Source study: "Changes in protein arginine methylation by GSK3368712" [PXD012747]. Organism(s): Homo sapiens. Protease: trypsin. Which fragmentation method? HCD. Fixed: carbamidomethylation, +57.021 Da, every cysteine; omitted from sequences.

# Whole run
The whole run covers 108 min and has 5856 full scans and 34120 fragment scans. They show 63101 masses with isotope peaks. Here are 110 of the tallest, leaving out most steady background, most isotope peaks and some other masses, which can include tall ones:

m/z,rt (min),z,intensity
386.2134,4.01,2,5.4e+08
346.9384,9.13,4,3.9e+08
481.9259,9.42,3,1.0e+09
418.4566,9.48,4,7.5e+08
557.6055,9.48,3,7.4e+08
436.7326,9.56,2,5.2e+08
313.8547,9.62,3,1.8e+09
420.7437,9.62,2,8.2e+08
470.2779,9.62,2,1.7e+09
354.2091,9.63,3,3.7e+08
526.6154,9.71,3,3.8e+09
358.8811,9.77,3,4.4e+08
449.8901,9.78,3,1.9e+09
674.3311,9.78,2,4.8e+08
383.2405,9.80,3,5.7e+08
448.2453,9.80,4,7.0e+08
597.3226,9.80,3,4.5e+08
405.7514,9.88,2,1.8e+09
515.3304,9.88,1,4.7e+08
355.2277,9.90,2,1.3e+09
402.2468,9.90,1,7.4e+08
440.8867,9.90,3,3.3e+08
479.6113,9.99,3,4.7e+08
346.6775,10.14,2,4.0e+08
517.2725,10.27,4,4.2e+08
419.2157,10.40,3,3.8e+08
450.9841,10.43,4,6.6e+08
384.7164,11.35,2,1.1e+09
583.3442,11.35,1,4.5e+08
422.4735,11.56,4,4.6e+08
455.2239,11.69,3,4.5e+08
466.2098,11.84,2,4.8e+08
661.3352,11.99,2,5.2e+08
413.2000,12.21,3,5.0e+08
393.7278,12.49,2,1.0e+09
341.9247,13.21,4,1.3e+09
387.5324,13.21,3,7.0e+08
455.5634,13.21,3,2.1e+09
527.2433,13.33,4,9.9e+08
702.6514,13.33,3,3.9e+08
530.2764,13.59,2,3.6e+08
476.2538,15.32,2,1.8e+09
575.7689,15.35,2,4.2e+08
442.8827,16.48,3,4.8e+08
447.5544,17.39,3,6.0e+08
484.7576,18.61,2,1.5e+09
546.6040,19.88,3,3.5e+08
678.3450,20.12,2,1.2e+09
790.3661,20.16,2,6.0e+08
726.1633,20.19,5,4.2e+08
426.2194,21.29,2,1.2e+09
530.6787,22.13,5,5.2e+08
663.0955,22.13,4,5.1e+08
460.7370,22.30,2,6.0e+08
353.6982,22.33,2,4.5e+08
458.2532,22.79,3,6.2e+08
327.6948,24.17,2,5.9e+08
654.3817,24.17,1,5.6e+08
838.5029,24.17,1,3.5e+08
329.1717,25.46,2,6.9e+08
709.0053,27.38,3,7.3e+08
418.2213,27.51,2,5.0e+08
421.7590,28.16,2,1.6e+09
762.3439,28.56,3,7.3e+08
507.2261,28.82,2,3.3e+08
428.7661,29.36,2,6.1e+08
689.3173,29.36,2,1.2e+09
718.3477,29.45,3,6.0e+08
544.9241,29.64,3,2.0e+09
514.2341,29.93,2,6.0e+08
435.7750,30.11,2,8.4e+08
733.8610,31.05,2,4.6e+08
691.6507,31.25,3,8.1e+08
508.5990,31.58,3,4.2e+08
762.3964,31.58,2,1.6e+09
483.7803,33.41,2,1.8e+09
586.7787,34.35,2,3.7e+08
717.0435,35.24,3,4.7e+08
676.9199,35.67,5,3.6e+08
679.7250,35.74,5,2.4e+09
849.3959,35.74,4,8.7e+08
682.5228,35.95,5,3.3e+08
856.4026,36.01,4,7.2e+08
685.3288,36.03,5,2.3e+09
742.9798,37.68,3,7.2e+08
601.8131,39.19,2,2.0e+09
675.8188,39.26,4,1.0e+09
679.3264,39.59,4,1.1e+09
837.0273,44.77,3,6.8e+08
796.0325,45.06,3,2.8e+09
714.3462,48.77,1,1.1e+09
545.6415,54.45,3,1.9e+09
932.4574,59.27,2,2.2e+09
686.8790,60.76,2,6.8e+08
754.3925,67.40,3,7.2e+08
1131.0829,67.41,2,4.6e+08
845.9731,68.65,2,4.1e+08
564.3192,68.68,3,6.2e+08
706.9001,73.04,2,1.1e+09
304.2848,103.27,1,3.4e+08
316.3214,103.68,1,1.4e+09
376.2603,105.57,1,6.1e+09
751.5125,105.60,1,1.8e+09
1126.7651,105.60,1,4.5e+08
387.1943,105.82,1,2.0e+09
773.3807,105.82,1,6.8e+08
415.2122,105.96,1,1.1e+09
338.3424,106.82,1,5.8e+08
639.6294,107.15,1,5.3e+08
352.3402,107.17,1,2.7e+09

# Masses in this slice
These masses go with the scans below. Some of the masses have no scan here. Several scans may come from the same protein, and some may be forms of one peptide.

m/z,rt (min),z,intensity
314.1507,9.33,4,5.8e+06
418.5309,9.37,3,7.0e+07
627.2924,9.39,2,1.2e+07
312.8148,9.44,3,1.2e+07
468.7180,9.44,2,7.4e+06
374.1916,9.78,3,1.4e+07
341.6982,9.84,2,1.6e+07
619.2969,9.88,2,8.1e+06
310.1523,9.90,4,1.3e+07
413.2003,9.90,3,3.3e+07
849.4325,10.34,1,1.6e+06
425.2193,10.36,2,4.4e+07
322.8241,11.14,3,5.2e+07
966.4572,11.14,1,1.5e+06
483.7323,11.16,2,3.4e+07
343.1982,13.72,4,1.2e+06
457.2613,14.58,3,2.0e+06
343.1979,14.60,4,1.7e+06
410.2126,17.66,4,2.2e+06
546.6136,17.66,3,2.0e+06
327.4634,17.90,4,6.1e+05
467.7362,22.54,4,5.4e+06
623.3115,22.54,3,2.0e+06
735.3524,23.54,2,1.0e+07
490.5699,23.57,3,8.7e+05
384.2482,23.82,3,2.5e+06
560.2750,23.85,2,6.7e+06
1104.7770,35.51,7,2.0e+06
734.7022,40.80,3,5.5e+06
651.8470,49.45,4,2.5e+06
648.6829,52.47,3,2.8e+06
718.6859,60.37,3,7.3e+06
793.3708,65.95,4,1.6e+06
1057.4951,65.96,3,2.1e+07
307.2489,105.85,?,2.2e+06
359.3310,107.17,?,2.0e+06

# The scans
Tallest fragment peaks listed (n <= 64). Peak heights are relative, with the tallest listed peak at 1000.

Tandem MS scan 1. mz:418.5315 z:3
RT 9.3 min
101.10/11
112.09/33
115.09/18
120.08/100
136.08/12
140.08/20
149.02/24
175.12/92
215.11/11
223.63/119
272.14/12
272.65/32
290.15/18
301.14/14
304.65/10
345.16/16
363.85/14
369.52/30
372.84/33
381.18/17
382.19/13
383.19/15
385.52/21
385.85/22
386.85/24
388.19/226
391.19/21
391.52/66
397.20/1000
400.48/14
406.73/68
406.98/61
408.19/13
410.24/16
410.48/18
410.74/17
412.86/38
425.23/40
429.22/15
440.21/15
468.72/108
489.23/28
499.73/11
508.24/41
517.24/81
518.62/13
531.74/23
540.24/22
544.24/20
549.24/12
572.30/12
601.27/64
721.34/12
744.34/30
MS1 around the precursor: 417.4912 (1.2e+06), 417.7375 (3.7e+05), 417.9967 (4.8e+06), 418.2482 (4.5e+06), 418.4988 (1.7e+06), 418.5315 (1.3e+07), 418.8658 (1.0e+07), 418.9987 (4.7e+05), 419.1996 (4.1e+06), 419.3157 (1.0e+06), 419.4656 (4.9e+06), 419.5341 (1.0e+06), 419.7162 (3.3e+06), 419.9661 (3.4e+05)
Best candidate: M[+15.9949]R[+14.0157]GGGFGDRDR
Estimated confidence: very high
Annotation: y1 = 175.12; y2 = 290.15; y3++ = 223.63; y6++ = 383.19; y8++ = 440.21; y9++ = 468.72; y10+++ = 369.52; b5 = 489.23; b10++ = 540.24; y2-H2O = 272.14; y3-NH3 = 429.22; y3-NH3++ = 215.11; y5-NH3 = 601.27; b5-CH4SO = 425.23; b6-CH4SO = 572.30; b8-CH4SO = 744.34; precursor-CH4SO+++ = 397.20; precursor-NH3+++ = 412.86; imm. R-NH3 = 112.09; imm. F = 120.08

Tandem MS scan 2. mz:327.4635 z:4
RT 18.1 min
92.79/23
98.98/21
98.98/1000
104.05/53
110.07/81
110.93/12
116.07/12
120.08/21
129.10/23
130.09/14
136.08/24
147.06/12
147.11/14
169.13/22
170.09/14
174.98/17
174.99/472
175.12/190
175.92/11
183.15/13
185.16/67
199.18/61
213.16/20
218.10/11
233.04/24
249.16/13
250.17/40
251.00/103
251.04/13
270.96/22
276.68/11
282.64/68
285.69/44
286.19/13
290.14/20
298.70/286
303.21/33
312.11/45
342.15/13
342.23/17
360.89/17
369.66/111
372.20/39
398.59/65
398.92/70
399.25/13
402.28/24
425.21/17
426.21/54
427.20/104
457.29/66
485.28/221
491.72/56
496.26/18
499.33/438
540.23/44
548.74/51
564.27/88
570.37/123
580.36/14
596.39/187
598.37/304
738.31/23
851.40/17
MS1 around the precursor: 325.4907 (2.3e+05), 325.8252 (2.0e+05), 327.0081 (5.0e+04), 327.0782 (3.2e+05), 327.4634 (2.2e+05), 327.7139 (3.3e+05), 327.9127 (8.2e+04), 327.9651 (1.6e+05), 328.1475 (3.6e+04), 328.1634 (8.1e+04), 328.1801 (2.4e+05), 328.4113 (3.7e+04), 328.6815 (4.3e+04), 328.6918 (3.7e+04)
Best candidate: LIR[+14.0157]GGSLPPVKR
Estimated confidence: very high
Annotation: y1 = 175.12; y2 = 303.21; y3 = 402.28; y4 = 499.33; y4++ = 250.17; y5 = 596.39; y5++ = 298.70; y10+++ = 360.89; y11+++ = 398.59; b6 = 598.37; y2-NH3 = 286.19; b6-H2O = 580.36; a2 = 199.18; a6 = 570.37; int R[+14.0157]GGS = 372.20; y11+++ isotope = 398.92

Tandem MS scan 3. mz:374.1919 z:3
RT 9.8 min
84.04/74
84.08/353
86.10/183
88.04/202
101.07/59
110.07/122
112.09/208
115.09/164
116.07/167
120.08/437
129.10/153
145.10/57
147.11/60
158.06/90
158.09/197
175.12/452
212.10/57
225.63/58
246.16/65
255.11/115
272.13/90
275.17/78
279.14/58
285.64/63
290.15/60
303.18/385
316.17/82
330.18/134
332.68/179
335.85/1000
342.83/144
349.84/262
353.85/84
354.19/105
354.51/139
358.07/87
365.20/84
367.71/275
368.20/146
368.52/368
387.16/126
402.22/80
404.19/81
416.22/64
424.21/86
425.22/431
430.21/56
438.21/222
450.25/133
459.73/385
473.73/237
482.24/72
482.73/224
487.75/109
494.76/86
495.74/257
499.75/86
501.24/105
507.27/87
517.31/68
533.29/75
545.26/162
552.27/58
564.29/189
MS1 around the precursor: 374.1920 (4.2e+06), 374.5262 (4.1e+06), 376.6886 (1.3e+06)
Best candidate: DRDR[+14.0157]GGFGAR
Estimated confidence: very high
Annotation: y1 = 175.12; y2 = 246.16; y3 = 303.18; y4 = 450.25; y4++ = 225.63; y5 = 507.27; y6 = 564.29; y7++ = 367.71; y8++ = 425.22; y9+++ = 335.85; b2 = 272.13; b3 = 387.16; b4++ = 279.14; b8++ = 438.21; b9++ = 473.73; y1-NH3 = 158.09; y8-H2O++ = 416.22; y9-NH3++ = 494.76; b2-NH3 = 255.11; a1 = 88.04; precursor-NH3+++ = 368.52; imm. R-NH3 = 112.09; imm. F = 120.08

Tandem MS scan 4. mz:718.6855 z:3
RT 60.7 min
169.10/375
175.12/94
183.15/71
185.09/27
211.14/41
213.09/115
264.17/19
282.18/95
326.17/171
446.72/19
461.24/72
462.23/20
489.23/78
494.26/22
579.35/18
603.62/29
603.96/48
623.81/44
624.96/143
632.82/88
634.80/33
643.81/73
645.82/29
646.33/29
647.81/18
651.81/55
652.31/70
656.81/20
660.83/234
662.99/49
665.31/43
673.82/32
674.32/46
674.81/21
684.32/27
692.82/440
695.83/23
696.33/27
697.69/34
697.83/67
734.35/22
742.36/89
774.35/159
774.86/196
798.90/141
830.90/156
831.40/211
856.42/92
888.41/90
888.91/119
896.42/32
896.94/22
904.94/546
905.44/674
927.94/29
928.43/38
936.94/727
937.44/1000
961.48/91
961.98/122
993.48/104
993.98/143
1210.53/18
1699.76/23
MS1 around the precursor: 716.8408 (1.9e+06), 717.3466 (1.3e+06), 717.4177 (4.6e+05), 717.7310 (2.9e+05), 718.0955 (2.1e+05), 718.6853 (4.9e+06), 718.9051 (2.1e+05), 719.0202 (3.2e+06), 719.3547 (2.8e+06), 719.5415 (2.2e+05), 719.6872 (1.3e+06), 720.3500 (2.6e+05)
Best candidate: APLPDLYPFGTM[+15.9949]R[+14.0157]GGGFGDR
Estimated confidence: high
Annotation: y1 = 175.12; y13++ = 692.82; y14++ = 774.35; y16++ = 888.41; y17++ = 936.94; y17+++ = 624.96; y18++ = 993.48; b2 = 169.10; b3 = 282.18; b5 = 494.26; y13-CH4SO++ = 660.83; y13-NH3++ = 684.32; y14-CH4SO++ = 742.36; y16-CH4SO++ = 856.42; y17-CH4SO++ = 904.94; y17-H2O++ = 927.94; y18-CH4SO++ = 961.48; b3-H2O = 264.17; int LPD = 326.17; int PDLY = 489.23; y14++ isotope = 774.86; y16++ isotope = 888.91; y17-CH4SO++ isotope = 905.44; y17-H2O++ isotope = 928.43; y17++ isotope = 937.44; y18-CH4SO++ isotope = 961.98; y18++ isotope = 993.98

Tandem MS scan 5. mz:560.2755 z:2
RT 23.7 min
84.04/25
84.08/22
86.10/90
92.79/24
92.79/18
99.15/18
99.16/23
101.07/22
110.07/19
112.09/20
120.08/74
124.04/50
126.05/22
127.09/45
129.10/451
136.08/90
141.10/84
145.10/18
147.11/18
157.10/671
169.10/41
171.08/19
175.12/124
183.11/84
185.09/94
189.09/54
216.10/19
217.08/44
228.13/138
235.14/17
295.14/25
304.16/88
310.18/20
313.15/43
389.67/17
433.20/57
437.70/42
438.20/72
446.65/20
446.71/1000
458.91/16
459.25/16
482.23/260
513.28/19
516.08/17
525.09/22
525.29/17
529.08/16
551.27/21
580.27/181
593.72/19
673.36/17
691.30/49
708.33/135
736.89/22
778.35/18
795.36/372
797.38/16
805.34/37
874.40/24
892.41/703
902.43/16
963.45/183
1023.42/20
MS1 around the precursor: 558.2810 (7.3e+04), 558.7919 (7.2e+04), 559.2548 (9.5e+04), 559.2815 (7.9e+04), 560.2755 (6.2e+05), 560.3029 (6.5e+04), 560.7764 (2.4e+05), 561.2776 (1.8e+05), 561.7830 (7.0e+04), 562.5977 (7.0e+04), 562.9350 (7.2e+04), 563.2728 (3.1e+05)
Best candidate: GVAPSQFEER
Estimated confidence: very high
Annotation: y1 = 175.12; y2 = 304.16; y3 = 433.20; y4 = 580.27; y5 = 708.33; y6 = 795.36; y7 = 892.41; y7++ = 446.71; y8 = 963.45; y8++ = 482.23; b2 = 157.10; b3 = 228.13; y5-NH3 = 691.30; y6-NH3++ = 389.67; y7-H2O = 874.40; y7-H2O++ = 437.70; a2 = 129.10; precursor-H2O++ = 551.27; int AP-CO = 141.10; int AP = 169.10; int PS = 185.09; int SQ = 216.10; int PSQ-H2O = 295.14; int PSQ = 313.15; imm. E-H2O = 84.04; imm. Q = 101.07; imm. R-NH3 = 112.09; imm. F = 120.08

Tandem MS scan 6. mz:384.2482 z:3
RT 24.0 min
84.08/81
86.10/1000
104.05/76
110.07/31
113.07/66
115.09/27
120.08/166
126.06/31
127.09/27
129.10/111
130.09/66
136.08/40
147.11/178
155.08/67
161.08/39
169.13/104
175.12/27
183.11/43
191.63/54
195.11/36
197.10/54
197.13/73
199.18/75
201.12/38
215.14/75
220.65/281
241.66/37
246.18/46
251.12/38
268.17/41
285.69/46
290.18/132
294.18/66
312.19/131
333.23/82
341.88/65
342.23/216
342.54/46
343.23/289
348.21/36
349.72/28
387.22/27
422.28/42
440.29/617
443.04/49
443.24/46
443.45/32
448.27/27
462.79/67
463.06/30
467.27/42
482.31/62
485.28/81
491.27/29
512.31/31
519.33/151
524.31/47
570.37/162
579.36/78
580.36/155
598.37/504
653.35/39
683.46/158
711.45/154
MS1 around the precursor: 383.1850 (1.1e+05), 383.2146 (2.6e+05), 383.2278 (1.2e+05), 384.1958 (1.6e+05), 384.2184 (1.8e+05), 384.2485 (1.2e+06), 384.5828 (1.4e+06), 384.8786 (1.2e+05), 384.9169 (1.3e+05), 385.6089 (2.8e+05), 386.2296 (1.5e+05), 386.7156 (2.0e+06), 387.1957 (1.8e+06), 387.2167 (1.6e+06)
Against scan 2, this peptide measures about 156.10 Da lighter. Shared peaks include that scan's b6. Shifted by that mass, divided by the ion's charge: scan 2's y2 to 147.11 (y1 here), y3 to 246.18 (y2 here), y4 to 343.23 (y3 here), y5 to 440.29 (y4 here), y5++ to 220.65 (y4++ here).
Best candidate: LIR[+14.0157]GGSLPPVK
Estimated confidence: very high
Annotation: y1 = 147.11; y2 = 246.18; y3 = 343.23; y4 = 440.29; y4++ = 220.65; y9++ = 462.79; y10++ = 519.33; b6 = 598.37; b7 = 711.45; y1-H2O = 129.10; y1-NH3 = 130.09; y4-H2O = 422.28; y6-NH3++ = 312.19; b6-H2O = 580.36; a2 = 199.18; a6 = 570.37; a7 = 683.46; int PV-CO = 169.13; int SL-H2O = 183.11; int PP = 195.11; int PV = 197.13; int SL = 201.12; int PPV = 294.18; imm. K-NH3 = 84.08; imm. L/I = 86.10

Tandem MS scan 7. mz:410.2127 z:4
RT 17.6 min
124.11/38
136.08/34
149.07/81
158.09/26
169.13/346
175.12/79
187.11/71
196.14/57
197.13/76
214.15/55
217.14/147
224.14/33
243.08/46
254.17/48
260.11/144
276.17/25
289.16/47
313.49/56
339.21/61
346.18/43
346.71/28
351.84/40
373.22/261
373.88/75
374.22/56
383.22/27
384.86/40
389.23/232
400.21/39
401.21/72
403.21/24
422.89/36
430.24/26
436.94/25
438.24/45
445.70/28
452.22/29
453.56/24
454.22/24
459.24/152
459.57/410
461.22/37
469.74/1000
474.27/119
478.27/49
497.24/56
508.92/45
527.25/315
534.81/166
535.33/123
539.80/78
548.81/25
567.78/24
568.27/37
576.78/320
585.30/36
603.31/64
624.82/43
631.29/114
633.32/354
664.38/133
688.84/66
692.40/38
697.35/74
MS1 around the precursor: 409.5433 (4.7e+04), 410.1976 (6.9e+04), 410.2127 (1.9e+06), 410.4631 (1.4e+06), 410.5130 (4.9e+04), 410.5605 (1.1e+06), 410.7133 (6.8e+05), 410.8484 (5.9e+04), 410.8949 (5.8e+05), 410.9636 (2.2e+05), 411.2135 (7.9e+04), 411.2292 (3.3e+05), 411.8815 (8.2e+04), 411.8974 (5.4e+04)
Best candidate: LMQLVDHR[+14.0157]GGGGGGGGR
Estimated confidence: very high
Annotation: y1 = 175.12; y3 = 289.16; y4 = 346.18; y5 = 403.21; y9 = 631.29; y10++ = 401.21; y11++ = 469.74; y11+++ = 313.49; y12++ = 527.25; y12+++ = 351.84; y13++ = 576.78; y13+++ = 384.86; y14++ = 633.32; y15++ = 697.35; y16+++ = 508.92; y1-NH3 = 158.09; y11-NH3++ = 461.22; y13-H2O++ = 567.78; y13-NH3++ = 568.27; y14-NH3++ = 624.82; y15-NH3++ = 688.84; a2 = 217.14; int MQ = 260.11

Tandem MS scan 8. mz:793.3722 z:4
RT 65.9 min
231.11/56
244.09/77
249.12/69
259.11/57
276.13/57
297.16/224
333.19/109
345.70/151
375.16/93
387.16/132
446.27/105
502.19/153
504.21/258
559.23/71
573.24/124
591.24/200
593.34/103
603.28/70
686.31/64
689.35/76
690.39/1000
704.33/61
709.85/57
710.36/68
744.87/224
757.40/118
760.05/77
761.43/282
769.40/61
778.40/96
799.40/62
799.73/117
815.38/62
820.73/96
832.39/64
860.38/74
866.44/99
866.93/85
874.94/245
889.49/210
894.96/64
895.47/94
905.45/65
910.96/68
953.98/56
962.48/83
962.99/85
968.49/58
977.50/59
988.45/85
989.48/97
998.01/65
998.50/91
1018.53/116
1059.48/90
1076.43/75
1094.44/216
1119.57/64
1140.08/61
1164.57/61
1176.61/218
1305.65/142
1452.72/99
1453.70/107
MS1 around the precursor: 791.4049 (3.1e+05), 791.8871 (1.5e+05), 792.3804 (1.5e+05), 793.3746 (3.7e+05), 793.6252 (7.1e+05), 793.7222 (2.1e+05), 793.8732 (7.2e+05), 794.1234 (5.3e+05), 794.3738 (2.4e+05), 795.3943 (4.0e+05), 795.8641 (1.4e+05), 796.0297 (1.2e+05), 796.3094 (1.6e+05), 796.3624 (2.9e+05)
Best candidate: EFQDAPYNEVTGAPAQFEGTEQAPFLGSR[+14.0157]
Estimated confidence: very high
Annotation: y3 = 333.19; y4 = 446.27; y5 = 593.34; y6 = 690.39; y6++ = 345.70; y7 = 761.43; y8 = 889.49; y9 = 1018.53; y10 = 1119.57; y11 = 1176.61; y12 = 1305.65; y13 = 1452.72; y16++ = 874.94; y19++ = 989.48; b5 = 591.24; b9 = 1094.44; b2-H2O = 259.11; b3-H2O = 387.16; b4-H2O = 502.19; b9-H2O = 1076.43; a2 = 249.12; int QD = 244.09; int FQ = 276.13; int PAQ = 297.16; int PYN = 375.16; int PYNE = 504.21; int PYNEV = 603.28

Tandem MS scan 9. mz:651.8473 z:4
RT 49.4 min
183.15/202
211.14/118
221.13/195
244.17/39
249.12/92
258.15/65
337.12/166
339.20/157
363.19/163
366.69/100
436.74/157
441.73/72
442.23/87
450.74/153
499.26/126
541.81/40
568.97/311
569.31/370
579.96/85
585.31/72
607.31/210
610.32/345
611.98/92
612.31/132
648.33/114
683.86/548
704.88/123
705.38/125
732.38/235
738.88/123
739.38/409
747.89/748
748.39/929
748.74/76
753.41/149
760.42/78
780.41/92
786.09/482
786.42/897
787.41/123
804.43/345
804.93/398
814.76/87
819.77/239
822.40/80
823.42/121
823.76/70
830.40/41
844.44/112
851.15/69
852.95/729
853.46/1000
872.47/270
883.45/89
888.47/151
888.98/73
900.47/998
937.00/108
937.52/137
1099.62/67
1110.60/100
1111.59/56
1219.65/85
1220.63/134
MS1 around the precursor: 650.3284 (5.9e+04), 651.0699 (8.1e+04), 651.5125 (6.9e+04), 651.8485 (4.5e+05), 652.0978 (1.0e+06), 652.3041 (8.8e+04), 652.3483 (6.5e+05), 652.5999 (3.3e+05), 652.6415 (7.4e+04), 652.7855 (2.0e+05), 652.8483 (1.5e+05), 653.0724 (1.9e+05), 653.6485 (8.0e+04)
Best candidate: FTNQR[+14.0157]APAPLQFGGLR[+14.0157]GSAPFSEK
Estimated confidence: high
Annotation: y3 = 363.19; y5 = 607.31; y8 = 822.40; y12 = 1219.65; y12++ = 610.32; y13++ = 683.86; y14++ = 747.89; y15++ = 804.43; y16++ = 852.95; y16+++ = 568.97; y17++ = 888.47; y18++ = 937.00; y20+++ = 705.38; y22+++ = 786.09; y23+++ = 819.77; b2 = 249.12; b6 = 732.38; b6++ = 366.69; b8 = 900.47; b8++ = 450.74; b9++ = 499.26; b10 = 1110.60; y2-H2O = 258.15; y14-H2O++ = 738.88; y14-NH3++ = 739.38; y16-NH3++ = 844.44; b8-NH3 = 883.45; b8-H2O++ = 441.73; b8-NH3++ = 442.23; a2 = 221.13; a8 = 872.47; int PL-CO = 183.15; int PL = 211.14; int PLQ = 339.20; y16+++ isotope = 569.31; y14++ isotope = 748.39; y22+++ isotope = 786.42; y15++ isotope = 804.93; y16++ isotope = 853.46

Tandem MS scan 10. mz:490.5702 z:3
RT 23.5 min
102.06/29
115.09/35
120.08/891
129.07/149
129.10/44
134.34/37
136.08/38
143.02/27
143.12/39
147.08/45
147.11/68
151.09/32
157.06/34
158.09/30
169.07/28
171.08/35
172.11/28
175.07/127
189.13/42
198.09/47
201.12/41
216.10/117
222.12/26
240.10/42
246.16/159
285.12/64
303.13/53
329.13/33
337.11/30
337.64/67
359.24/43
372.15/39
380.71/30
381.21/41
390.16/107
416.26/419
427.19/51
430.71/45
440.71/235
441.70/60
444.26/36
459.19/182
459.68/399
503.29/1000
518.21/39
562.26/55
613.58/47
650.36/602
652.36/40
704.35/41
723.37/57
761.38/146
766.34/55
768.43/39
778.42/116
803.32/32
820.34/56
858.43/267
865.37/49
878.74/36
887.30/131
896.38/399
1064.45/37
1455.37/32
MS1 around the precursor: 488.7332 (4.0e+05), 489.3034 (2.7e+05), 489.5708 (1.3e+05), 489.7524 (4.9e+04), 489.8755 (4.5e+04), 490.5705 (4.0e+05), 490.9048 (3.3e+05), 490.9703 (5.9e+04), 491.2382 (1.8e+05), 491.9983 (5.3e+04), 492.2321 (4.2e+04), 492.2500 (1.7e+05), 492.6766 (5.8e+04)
Best candidate: SSQSSSQQFSGIGR[+14.0157]
Estimated confidence: very high
Annotation: y1 = 189.13; y2 = 246.16; y3 = 359.24; y4 = 416.26; y5 = 503.29; y6 = 650.36; y7 = 778.42; b2 = 175.07; b3 = 303.13; b4 = 390.16; b8 = 820.34; y1-NH3 = 172.11; y7-H2O++ = 380.71; b2-H2O = 157.06; b3-H2O = 285.12; b4-H2O = 372.15; b5-H2O = 459.19; b8-NH3 = 803.32; a2 = 147.08; int SQ-H2O = 198.09; int SQ = 216.10; imm. F = 120.08

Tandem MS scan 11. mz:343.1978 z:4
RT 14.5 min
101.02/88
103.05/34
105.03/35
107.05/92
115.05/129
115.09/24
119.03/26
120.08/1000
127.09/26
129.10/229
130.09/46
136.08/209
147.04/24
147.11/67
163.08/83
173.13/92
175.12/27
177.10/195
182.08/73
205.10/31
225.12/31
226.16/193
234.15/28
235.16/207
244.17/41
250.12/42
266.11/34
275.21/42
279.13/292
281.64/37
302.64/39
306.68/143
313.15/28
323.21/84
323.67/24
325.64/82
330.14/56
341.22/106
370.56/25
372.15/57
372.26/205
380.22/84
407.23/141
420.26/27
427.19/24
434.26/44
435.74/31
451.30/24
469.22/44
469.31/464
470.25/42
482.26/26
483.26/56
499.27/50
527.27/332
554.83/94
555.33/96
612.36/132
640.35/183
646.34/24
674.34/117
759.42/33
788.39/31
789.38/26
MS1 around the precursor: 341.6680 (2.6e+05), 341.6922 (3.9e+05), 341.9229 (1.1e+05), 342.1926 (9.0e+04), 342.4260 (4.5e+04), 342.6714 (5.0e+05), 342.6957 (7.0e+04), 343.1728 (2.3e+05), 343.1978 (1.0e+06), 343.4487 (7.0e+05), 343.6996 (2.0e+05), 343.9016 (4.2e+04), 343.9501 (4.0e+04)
Best candidate: GGFGAR[+14.0157]GGGGLPPKK
Estimated confidence: very high
Annotation: y1 = 147.11; y2 = 275.21; y3 = 372.26; y4 = 469.31; y4++ = 235.16; y12++ = 554.83; b2 = 115.05; b8 = 674.34; b10 = 788.39; y1-H2O = 129.10; y1-NH3 = 130.09; y4-H2O = 451.30; a8 = 646.34; int PPK = 323.21; imm. F = 120.08; y12++ isotope = 555.33

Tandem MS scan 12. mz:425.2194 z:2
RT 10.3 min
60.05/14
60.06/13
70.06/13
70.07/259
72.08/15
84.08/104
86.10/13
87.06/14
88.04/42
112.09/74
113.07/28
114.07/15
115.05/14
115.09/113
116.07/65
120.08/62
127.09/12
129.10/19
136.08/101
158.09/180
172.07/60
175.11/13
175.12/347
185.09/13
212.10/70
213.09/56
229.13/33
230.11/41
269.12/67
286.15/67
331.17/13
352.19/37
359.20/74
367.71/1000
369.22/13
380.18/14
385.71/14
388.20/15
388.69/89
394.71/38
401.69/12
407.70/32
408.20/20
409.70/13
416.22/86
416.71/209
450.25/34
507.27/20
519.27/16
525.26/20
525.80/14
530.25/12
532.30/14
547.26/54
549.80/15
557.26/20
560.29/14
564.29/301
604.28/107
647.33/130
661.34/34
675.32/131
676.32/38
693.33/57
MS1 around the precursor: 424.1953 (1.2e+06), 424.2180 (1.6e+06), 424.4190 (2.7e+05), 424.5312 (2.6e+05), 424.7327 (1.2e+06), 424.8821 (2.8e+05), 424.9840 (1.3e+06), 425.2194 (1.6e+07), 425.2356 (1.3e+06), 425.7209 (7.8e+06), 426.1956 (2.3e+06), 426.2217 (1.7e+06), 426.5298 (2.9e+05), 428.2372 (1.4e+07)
Against scan 3, the neutral mass is about 271.13 Da lighter. Shared peaks include that scan's y1, y4, y5, y6 and y7++.
Best candidate: DR[+14.0157]GGFGAR
Estimated confidence: very high
Annotation: y1 = 175.12; y4 = 450.25; y5 = 507.27; y6 = 564.29; y7++ = 367.71; b2 = 286.15; b5 = 547.26; b6 = 604.28; b7 = 675.32; y1-NH3 = 158.09; y2-NH3 = 229.13; y7-NH3++ = 359.20; b2-NH3 = 269.12; a1 = 88.04; a5 = 519.27; a7 = 647.33; precursor-H2O++ = 416.22; precursor-NH3++ = 416.71; int GG-CO = 87.06; int GG = 115.05; imm. R-NH3 = 112.09; imm. F = 120.08

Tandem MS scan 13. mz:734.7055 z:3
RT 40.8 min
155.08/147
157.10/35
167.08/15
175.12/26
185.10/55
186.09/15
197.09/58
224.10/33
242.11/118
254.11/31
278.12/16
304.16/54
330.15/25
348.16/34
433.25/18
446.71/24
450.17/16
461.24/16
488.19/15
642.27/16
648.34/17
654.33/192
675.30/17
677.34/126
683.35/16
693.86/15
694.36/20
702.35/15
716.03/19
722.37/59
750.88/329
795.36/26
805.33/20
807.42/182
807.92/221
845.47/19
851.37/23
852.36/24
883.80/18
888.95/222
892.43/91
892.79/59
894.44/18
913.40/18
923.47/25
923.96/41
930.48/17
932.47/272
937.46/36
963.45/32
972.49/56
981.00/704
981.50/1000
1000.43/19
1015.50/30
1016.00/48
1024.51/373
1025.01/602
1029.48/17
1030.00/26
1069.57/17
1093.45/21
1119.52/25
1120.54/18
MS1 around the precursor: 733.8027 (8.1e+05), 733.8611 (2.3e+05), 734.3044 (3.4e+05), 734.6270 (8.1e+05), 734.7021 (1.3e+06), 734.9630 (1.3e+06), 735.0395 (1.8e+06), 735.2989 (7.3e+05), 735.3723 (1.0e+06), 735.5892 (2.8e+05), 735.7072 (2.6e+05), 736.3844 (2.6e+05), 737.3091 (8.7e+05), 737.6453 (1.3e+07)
Relative to scan 5, the neutral mass is about 1082.56 Da heavier. Recurring here: that scan's y1, y2, y6, y7++ and y8.
Best candidate: GPSPSYLGGPR[+14.0157]GVAPSQFEER
Estimated confidence: very high
Annotation: y1 = 175.12; y2 = 304.16; y6 = 795.36; y7++ = 446.71; y8 = 963.45; y12++ = 693.86; y13++ = 722.37; y14++ = 750.88; y15++ = 807.42; y16++ = 888.95; y17++ = 932.47; y18++ = 981.00; y18+++ = 654.33; y19++ = 1024.51; y19+++ = 683.35; b2 = 155.08; b3 = 242.11; b7 = 702.35; y17-H2O++ = 923.47; y17-NH3++ = 923.96; y18-NH3++ = 972.49; y19-H2O++ = 1015.50; y19-NH3++ = 1016.00; b3-H2O = 224.10; int PSYL = 461.24; y12++ isotope = 694.36; y15++ isotope = 807.92; y18++ isotope = 981.50; y19++ isotope = 1025.01

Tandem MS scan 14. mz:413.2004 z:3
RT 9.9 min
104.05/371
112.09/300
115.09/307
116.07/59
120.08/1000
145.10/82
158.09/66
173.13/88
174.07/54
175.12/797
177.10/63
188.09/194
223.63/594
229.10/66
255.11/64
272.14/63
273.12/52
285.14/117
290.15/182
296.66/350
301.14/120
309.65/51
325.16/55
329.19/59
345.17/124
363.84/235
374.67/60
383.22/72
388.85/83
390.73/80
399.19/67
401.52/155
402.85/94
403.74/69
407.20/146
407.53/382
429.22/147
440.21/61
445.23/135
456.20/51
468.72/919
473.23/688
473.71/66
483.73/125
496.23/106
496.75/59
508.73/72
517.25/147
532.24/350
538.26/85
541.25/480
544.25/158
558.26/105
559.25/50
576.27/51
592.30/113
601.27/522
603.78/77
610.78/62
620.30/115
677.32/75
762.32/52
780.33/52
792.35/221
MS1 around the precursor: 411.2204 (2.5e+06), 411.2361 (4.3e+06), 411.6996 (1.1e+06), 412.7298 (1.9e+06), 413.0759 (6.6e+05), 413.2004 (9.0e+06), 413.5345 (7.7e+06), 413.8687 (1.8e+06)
Relative to scan 1, this peptide measures about 15.99 Da lighter. Shared peaks include scan 1's y1, y2, y3++, y8++ and y9++. Shifted by that mass, divided by the ion's charge: scan 1's b5 to 473.23, b10++ to 532.24.
Best candidate: MR[+14.0157]GGGFGDRDR
Estimated confidence: very high
Annotation: y1 = 175.12; y2 = 290.15; y3++ = 223.63; y5++ = 309.65; y8++ = 440.21; y9++ = 468.72; b5 = 473.23; b6 = 620.30; b7 = 677.32; b8 = 792.35; b10++ = 532.24; y1-NH3 = 158.09; y2-H2O = 272.14; y2-NH3 = 273.12; y3-NH3 = 429.22; y4-NH3 = 544.25; y5-NH3 = 601.27; y5-NH3++ = 301.14; y6-NH3++ = 374.67; b2-NH3 = 285.14; b5-NH3 = 456.20; a5 = 445.23; a6 = 592.30; precursor-H2O+++ = 407.20; precursor-NH3+++ = 407.53; imm. M = 104.05; imm. R-NH3 = 112.09; imm. F = 120.08

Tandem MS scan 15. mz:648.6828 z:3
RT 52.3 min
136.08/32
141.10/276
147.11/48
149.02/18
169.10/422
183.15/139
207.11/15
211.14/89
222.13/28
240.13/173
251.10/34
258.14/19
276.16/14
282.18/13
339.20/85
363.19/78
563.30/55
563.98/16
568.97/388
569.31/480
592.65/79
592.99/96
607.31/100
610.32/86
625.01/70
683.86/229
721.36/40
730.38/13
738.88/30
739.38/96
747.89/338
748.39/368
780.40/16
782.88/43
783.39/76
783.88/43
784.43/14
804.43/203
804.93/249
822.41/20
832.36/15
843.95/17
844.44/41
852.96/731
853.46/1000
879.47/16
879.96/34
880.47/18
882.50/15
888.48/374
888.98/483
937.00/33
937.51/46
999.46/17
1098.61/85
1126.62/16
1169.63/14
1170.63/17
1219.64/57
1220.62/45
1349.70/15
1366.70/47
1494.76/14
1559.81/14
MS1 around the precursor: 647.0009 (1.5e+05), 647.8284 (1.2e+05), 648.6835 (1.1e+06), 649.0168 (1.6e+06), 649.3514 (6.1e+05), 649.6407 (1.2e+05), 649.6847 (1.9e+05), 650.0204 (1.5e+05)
Compared with scan 9, this peptide measures about 660.33 Da lighter. The peaks in common include that scan's y12++, y13++, y14++, y15++, y16++, y16+++, y17++ and y18++. Moved by the same mass: scan 9's b8 to 240.13 (b3 here).
Best candidate: APAPLQFGGLR[+14.0157]GSAPFSEK
Estimated confidence: very high
Annotation: y1 = 147.11; y2 = 276.16; y3 = 363.19; y5 = 607.31; y8 = 822.41; y12 = 1219.64; y12++ = 610.32; y13 = 1366.70; y13++ = 683.86; y14 = 1494.76; y14++ = 747.89; y15++ = 804.43; y16++ = 852.96; y16+++ = 568.97; y17++ = 888.48; y17+++ = 592.65; y18++ = 937.00; y18+++ = 625.01; b2 = 169.10; b3 = 240.13; y2-H2O = 258.14; y13-NH3 = 1349.70; y14-H2O++ = 738.88; y14-NH3++ = 739.38; y16-H2O++ = 843.95; y16-NH3++ = 844.44; y17-H2O++ = 879.47; y17-NH3++ = 879.96; b3-H2O = 222.13; a2 = 141.10; int PL-CO = 183.15; int PL = 211.14; int APL = 282.18; int PLQ = 339.20; y16+++ isotope = 569.31; y17+++ isotope = 592.99; y14++ isotope = 748.39; y15++ isotope = 804.93; y16++ isotope = 853.46; y17++ isotope = 888.98; y18++ isotope = 937.51

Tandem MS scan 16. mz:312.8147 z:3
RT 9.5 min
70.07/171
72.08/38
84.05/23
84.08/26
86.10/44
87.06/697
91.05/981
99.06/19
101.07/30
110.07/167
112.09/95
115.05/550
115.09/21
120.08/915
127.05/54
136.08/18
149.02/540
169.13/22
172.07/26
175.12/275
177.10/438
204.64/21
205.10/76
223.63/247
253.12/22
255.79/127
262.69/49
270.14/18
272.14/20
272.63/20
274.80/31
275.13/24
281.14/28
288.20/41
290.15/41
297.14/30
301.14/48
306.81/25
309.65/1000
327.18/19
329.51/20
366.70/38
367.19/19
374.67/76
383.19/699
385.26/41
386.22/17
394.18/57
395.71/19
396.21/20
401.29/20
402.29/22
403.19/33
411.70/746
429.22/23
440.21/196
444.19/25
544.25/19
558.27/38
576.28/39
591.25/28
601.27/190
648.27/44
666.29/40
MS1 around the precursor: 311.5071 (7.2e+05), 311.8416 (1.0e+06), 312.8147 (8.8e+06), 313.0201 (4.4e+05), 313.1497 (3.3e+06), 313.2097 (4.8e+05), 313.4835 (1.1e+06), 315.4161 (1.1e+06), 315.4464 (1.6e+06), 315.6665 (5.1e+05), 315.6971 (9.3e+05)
Compared with scan 14, the neutral mass is about 301.16 Da lighter. Shared peaks include that scan's y1, y2, y3++, y5++ and y8++. Moved by the same mass: scan 14's b5 to 172.07 (b3 here).
Best candidate: GGGFGDRDR
Estimated confidence: very high
Annotation: y1 = 175.12; y2 = 290.15; y3++ = 223.63; y4++ = 281.14; y5++ = 309.65; y6++ = 383.19; y6+++ = 255.79; y7++ = 411.70; y7+++ = 274.80; y8++ = 440.21; b2 = 115.05; b3 = 172.07; y2-H2O = 272.14; y3-NH3 = 429.22; y4-NH3 = 544.25; y4-NH3++ = 272.63; y5-NH3 = 601.27; y5-NH3++ = 301.14; y6-NH3++ = 374.67; y7-NH3++ = 403.19; a2 = 87.06; precursor-H2O+++ = 306.81; int GF-CO = 177.10; int GF = 205.10; int GDRD = 444.19; imm. R-NH3 = 112.09; imm. F = 120.08

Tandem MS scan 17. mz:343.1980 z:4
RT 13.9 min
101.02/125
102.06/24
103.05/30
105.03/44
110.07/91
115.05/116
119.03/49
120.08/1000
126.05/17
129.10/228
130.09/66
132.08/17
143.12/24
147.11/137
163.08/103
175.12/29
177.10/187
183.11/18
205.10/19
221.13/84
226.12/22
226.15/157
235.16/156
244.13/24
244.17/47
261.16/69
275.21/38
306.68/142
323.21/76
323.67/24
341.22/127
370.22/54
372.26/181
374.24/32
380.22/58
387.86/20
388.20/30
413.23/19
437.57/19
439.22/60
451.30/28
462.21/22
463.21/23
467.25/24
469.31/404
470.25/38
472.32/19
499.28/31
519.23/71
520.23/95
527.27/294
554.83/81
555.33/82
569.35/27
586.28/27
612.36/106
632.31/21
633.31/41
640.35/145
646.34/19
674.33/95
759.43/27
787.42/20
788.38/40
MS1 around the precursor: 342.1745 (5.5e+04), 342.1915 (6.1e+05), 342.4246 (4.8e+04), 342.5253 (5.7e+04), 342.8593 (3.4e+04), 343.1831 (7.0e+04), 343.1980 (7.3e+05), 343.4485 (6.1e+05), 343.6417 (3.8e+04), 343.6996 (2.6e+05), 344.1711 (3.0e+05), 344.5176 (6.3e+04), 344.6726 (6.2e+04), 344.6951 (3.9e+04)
The same precursor as scan 11. Recurring here: scan 11's b8, b10, y1, y2, y3, y4, y4++ and y12++.
Best candidate: GGFGAR[+14.0157]GGGGLPPKK
Estimated confidence: very high
Annotation: y1 = 147.11; y2 = 275.21; y3 = 372.26; y4 = 469.31; y4++ = 235.16; y12++ = 554.83; y12+++ = 370.22; b2 = 115.05; b8 = 674.33; b10 = 788.38; y1-H2O = 129.10; y1-NH3 = 130.09; y4-H2O = 451.30; a8 = 646.34; int GF-CO = 177.10; int GF = 205.10; int PK = 226.15; int PPK = 323.21; imm. F = 120.08; y12++ isotope = 555.33

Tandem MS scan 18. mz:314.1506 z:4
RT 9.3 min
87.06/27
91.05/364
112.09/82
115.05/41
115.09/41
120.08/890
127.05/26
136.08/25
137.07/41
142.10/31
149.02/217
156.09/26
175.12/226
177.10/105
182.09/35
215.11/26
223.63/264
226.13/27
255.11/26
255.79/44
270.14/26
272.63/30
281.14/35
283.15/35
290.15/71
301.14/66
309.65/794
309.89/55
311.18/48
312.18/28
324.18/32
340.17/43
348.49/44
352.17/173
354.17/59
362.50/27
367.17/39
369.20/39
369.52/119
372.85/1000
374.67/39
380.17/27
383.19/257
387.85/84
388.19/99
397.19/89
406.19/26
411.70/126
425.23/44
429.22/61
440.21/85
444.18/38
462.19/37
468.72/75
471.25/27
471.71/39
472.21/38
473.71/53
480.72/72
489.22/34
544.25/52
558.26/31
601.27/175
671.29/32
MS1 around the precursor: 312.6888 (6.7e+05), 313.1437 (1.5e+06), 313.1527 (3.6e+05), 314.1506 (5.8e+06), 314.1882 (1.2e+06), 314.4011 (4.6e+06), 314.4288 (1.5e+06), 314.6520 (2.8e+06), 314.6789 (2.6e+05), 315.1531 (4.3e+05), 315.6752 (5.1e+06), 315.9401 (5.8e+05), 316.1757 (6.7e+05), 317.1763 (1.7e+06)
Same neutral mass as scan 1, at another charge and at about the same time. Shared peaks include scan 1's b5, y1, y2, y3++, y6++, y8++, y9++ and y10+++.
Best candidate: M[+15.9949]R[+14.0157]GGGFGDRDR
Estimated confidence: very high
Annotation: y1 = 175.12; y2 = 290.15; y3++ = 223.63; y4++ = 281.14; y5++ = 309.65; y6++ = 383.19; y6+++ = 255.79; y7++ = 411.70; y8++ = 440.21; y9++ = 468.72; y10+++ = 369.52; b5 = 489.22; y3-NH3 = 429.22; y3-NH3++ = 215.11; y4-NH3 = 544.25; y4-NH3++ = 272.63; y5-NH3 = 601.27; y6-NH3++ = 374.67; b3-CH4SO = 311.18; b5-CH4SO = 425.23; precursor-NH3++++ = 309.89; int GG-CO = 87.06; int GG = 115.05; int GDRD = 444.18; imm. R-NH3 = 112.09; imm. F = 120.08

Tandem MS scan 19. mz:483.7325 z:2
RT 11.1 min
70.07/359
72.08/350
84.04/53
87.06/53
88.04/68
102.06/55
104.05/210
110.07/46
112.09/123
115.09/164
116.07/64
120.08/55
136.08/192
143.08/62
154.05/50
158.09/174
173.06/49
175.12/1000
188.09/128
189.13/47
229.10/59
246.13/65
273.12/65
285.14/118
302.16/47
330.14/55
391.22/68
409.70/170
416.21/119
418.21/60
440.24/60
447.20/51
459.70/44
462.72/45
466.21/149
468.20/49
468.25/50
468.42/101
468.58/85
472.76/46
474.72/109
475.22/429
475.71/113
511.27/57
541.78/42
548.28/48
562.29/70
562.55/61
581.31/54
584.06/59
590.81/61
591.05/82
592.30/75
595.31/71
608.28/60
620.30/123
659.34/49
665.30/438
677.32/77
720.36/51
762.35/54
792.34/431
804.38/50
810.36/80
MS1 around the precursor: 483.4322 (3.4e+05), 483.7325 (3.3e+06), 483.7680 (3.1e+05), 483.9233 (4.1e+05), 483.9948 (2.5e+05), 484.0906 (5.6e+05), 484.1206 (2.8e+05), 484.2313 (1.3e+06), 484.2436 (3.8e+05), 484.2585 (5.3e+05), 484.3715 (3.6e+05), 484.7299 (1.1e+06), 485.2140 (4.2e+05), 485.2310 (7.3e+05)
Relative to scan 14, this peptide measures about 271.13 Da lighter. The peaks in common include scan 14's b6, b7, b8 and y1.
Best candidate: MR[+14.0157]GGGFGDR
Estimated confidence: very high
Annotation: y1 = 175.12; y6 = 608.28; y7 = 665.30; y8++ = 418.21; b2 = 302.16; b6 = 620.30; b7 = 677.32; b8 = 792.34; y1-NH3 = 158.09; y2-NH3 = 273.12; y3-NH3 = 330.14; y8-NH3++ = 409.70; b2-NH3 = 285.14; a6 = 592.30; precursor-H2O++ = 474.72; precursor-NH3++ = 475.22; int GD = 173.06; imm. D = 88.04; imm. M = 104.05; imm. R-NH3 = 112.09; imm. F = 120.08

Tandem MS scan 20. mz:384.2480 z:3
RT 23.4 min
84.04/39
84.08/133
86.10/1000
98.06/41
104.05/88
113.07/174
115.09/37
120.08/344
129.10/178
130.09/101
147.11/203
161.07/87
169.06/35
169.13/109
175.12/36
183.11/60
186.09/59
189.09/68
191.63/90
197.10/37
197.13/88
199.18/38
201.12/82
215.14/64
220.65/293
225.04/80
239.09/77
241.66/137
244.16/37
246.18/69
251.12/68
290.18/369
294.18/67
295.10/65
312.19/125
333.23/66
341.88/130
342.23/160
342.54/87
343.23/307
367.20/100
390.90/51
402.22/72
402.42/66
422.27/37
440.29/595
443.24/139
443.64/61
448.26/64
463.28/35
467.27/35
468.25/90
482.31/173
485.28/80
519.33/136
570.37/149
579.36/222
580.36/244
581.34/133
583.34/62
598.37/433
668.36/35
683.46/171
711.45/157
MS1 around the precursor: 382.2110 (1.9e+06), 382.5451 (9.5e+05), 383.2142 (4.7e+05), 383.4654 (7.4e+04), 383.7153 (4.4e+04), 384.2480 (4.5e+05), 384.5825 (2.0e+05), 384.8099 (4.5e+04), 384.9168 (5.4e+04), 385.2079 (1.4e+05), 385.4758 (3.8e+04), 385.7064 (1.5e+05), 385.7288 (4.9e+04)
Same precursor as scan 6. Shared peaks include that scan's b6, b7, y1, y2, y3, y4, y4++ and y10++.
Best candidate: LIR[+14.0157]GGSLPPVK
Estimated confidence: very high
Annotation: y1 = 147.11; y2 = 246.18; y3 = 343.23; y4 = 440.29; y4++ = 220.65; y10++ = 519.33; b6 = 598.37; b7 = 711.45; y1-H2O = 129.10; y1-NH3 = 130.09; y4-H2O = 422.27; y6-NH3++ = 312.19; b6-H2O = 580.36; b6-NH3 = 581.34; a2 = 199.18; a6 = 570.37; a7 = 683.46; int PV-CO = 169.13; int SL-H2O = 183.11; int PV = 197.13; int SL = 201.12; int PPV = 294.18; imm. K-NH3 = 84.08; imm. L/I = 86.10

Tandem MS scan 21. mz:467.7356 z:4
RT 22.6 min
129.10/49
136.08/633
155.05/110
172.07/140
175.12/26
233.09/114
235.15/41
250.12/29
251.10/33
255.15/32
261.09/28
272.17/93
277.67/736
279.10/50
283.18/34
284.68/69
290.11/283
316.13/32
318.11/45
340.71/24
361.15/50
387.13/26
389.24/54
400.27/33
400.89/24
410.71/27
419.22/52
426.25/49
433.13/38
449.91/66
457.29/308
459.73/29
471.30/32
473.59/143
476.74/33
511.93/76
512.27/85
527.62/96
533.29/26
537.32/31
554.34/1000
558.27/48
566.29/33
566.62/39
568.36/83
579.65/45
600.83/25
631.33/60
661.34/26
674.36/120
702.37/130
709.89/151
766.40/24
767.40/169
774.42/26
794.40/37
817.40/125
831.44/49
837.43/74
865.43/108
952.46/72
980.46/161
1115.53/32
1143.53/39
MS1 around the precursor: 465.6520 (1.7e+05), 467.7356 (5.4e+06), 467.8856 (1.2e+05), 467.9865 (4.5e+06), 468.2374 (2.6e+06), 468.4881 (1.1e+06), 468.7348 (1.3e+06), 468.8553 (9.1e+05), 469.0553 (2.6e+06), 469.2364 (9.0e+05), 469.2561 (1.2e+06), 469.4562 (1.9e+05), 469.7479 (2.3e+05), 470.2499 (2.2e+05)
Best candidate: GNYDAFR[+28.0313]GQGGYPGKPR
Estimated confidence: high
Annotation: y1 = 175.12; y2 = 272.17; y3 = 400.27; y4 = 457.29; y5 = 554.34; y5++ = 277.67; y7 = 774.42; y8 = 831.44; y11++ = 600.83; y11+++ = 400.89; y12+++ = 449.91; y13++ = 709.89; y13+++ = 473.59; y14++ = 767.40; y14+++ = 511.93; y15+++ = 566.29; b2 = 172.07; y2-NH3 = 255.15; y5-NH3 = 537.32; b2-NH3 = 155.05; b3-NH3 = 318.11; b4-NH3 = 433.13; int YD-CO = 251.10; int YD = 279.10; int PGK = 283.18; imm. Y = 136.08; y14+++ isotope = 512.27; y15+++ isotope = 566.62

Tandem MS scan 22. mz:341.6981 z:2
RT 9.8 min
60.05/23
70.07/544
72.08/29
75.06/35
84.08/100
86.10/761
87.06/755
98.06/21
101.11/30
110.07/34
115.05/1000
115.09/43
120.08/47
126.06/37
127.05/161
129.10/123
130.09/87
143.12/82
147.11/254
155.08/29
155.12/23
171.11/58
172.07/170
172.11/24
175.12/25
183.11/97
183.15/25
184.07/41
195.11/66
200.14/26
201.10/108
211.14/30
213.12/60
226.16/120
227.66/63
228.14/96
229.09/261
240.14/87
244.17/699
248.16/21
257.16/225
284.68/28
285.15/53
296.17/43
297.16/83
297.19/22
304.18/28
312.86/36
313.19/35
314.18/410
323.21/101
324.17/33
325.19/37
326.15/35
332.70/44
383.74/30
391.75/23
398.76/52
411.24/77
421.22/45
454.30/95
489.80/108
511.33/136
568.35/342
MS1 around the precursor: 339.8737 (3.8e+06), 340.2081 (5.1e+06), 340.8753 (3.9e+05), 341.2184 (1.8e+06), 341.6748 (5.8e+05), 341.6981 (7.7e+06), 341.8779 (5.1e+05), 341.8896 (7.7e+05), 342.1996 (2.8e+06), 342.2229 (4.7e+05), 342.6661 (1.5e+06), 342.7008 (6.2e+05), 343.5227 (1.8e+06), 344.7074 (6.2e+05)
Best candidate: GGGGLPPK
Estimated confidence: very high
Annotation: y1 = 147.11; y2 = 244.17; y4 = 454.30; y4++ = 227.66; y5 = 511.33; y6 = 568.35; y6++ = 284.68; y7++ = 313.19; b2 = 115.05; b3 = 172.07; b4 = 229.09; y1-H2O = 129.10; y1-NH3 = 130.09; y2-H2O = 226.16; y3-H2O = 323.21; b5-H2O = 324.17; b6-H2O = 421.22; a2 = 87.06; a4 = 201.10; precursor-H2O++ = 332.70; int GL-CO = 143.12; int GL = 171.11; int LP-CO = 183.15; int PP = 195.11; int LP = 211.14; int GGL = 228.14; int GGGL = 285.15; int GGLP = 325.19; imm. P = 70.07; imm. K-NH3 = 84.08; imm. L/I = 86.10; imm. K = 101.11

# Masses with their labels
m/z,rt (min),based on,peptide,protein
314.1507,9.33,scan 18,M[+15.9949]R[+14.0157]GGGFGDRDR,DDX17
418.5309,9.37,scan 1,M[+15.9949]R[+14.0157]GGGFGDRDR,DDX17
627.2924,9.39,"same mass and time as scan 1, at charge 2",M[+15.9949]R[+14.0157]GGGFGDRDR,DDX17
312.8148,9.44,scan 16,GGGFGDRDR,DDX17
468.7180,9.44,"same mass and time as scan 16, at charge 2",GGGFGDRDR,DDX17
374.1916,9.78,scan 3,DRDR[+14.0157]GGFGAR,DDX17
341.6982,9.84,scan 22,GGGGLPPK,DDX17
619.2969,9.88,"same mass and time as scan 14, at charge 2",MR[+14.0157]GGGFGDRDR,DDX17
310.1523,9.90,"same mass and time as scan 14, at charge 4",MR[+14.0157]GGGFGDRDR,DDX17
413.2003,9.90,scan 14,MR[+14.0157]GGGFGDRDR,DDX17
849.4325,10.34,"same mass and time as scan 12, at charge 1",DR[+14.0157]GGFGAR,DDX17
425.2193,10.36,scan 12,DR[+14.0157]GGFGAR,DDX17
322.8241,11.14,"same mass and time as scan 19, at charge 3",MR[+14.0157]GGGFGDR,DDX17
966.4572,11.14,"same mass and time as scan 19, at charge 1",MR[+14.0157]GGGFGDR,DDX17
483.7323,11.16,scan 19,MR[+14.0157]GGGFGDR,DDX17
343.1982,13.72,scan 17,GGFGAR[+14.0157]GGGGLPPKK,DDX17
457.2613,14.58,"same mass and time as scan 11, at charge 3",GGFGAR[+14.0157]GGGGLPPKK,DDX17
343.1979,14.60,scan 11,GGFGAR[+14.0157]GGGGLPPKK,DDX17
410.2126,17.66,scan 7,LMQLVDHR[+14.0157]GGGGGGGGR,DDX17
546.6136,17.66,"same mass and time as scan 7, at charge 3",LMQLVDHR[+14.0157]GGGGGGGGR,DDX17
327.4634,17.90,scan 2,LIR[+14.0157]GGSLPPVKR,MTA1
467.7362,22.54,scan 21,GNYDAFR[+28.0313]GQGGYPGKPR,SRRT
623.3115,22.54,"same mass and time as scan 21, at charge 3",GNYDAFR[+28.0313]GQGGYPGKPR,SRRT
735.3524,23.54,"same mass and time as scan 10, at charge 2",SSQSSSQQFSGIGR[+14.0157],DDX17
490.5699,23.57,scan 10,SSQSSSQQFSGIGR[+14.0157],DDX17
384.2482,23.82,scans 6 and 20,LIR[+14.0157]GGSLPPVK,MTA1
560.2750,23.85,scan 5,GVAPSQFEER,DIDO1
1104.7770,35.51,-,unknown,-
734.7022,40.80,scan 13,GPSPSYLGGPR[+14.0157]GVAPSQFEER,DIDO1
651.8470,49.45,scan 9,FTNQR[+14.0157]APAPLQFGGLR[+14.0157]GSAPFSEK,DIDO1
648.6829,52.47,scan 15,APAPLQFGGLR[+14.0157]GSAPFSEK,DIDO1
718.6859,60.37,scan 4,APLPDLYPFGTM[+15.9949]R[+14.0157]GGGFGDR,DDX17
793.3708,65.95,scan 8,EFQDAPYNEVTGAPAQFEGTEQAPFLGSR[+14.0157],DIDO1
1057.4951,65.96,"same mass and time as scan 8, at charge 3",EFQDAPYNEVTGAPAQFEGTEQAPFLGSR[+14.0157],DIDO1
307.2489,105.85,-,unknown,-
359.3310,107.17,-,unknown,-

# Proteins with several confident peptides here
- Scans 1, 3, 4, 7, 10, 11, 12, 14, 16, 17, 18, 19 and 22: 10 peptides of Probable ATP-dependent RNA helicase DDX17 (DDX17, Q92841). These scans cover residues 69-109, 548-564 and 671-684 of its 729 residues.
- Scans 2, 6 and 20: 2 peptides of Metastasis-associated protein MTA1 (MTA1, Q13330). These scans cover residues 634-645 of its 715 residues.
- Scans 5, 8, 9, 13 and 15: 5 peptides of Death-inducer obliterator 1 (DIDO1, Q9BTC0). These scans cover residues 1825-1845, 1854-1882 and 1978-2001 of its 2240 residues.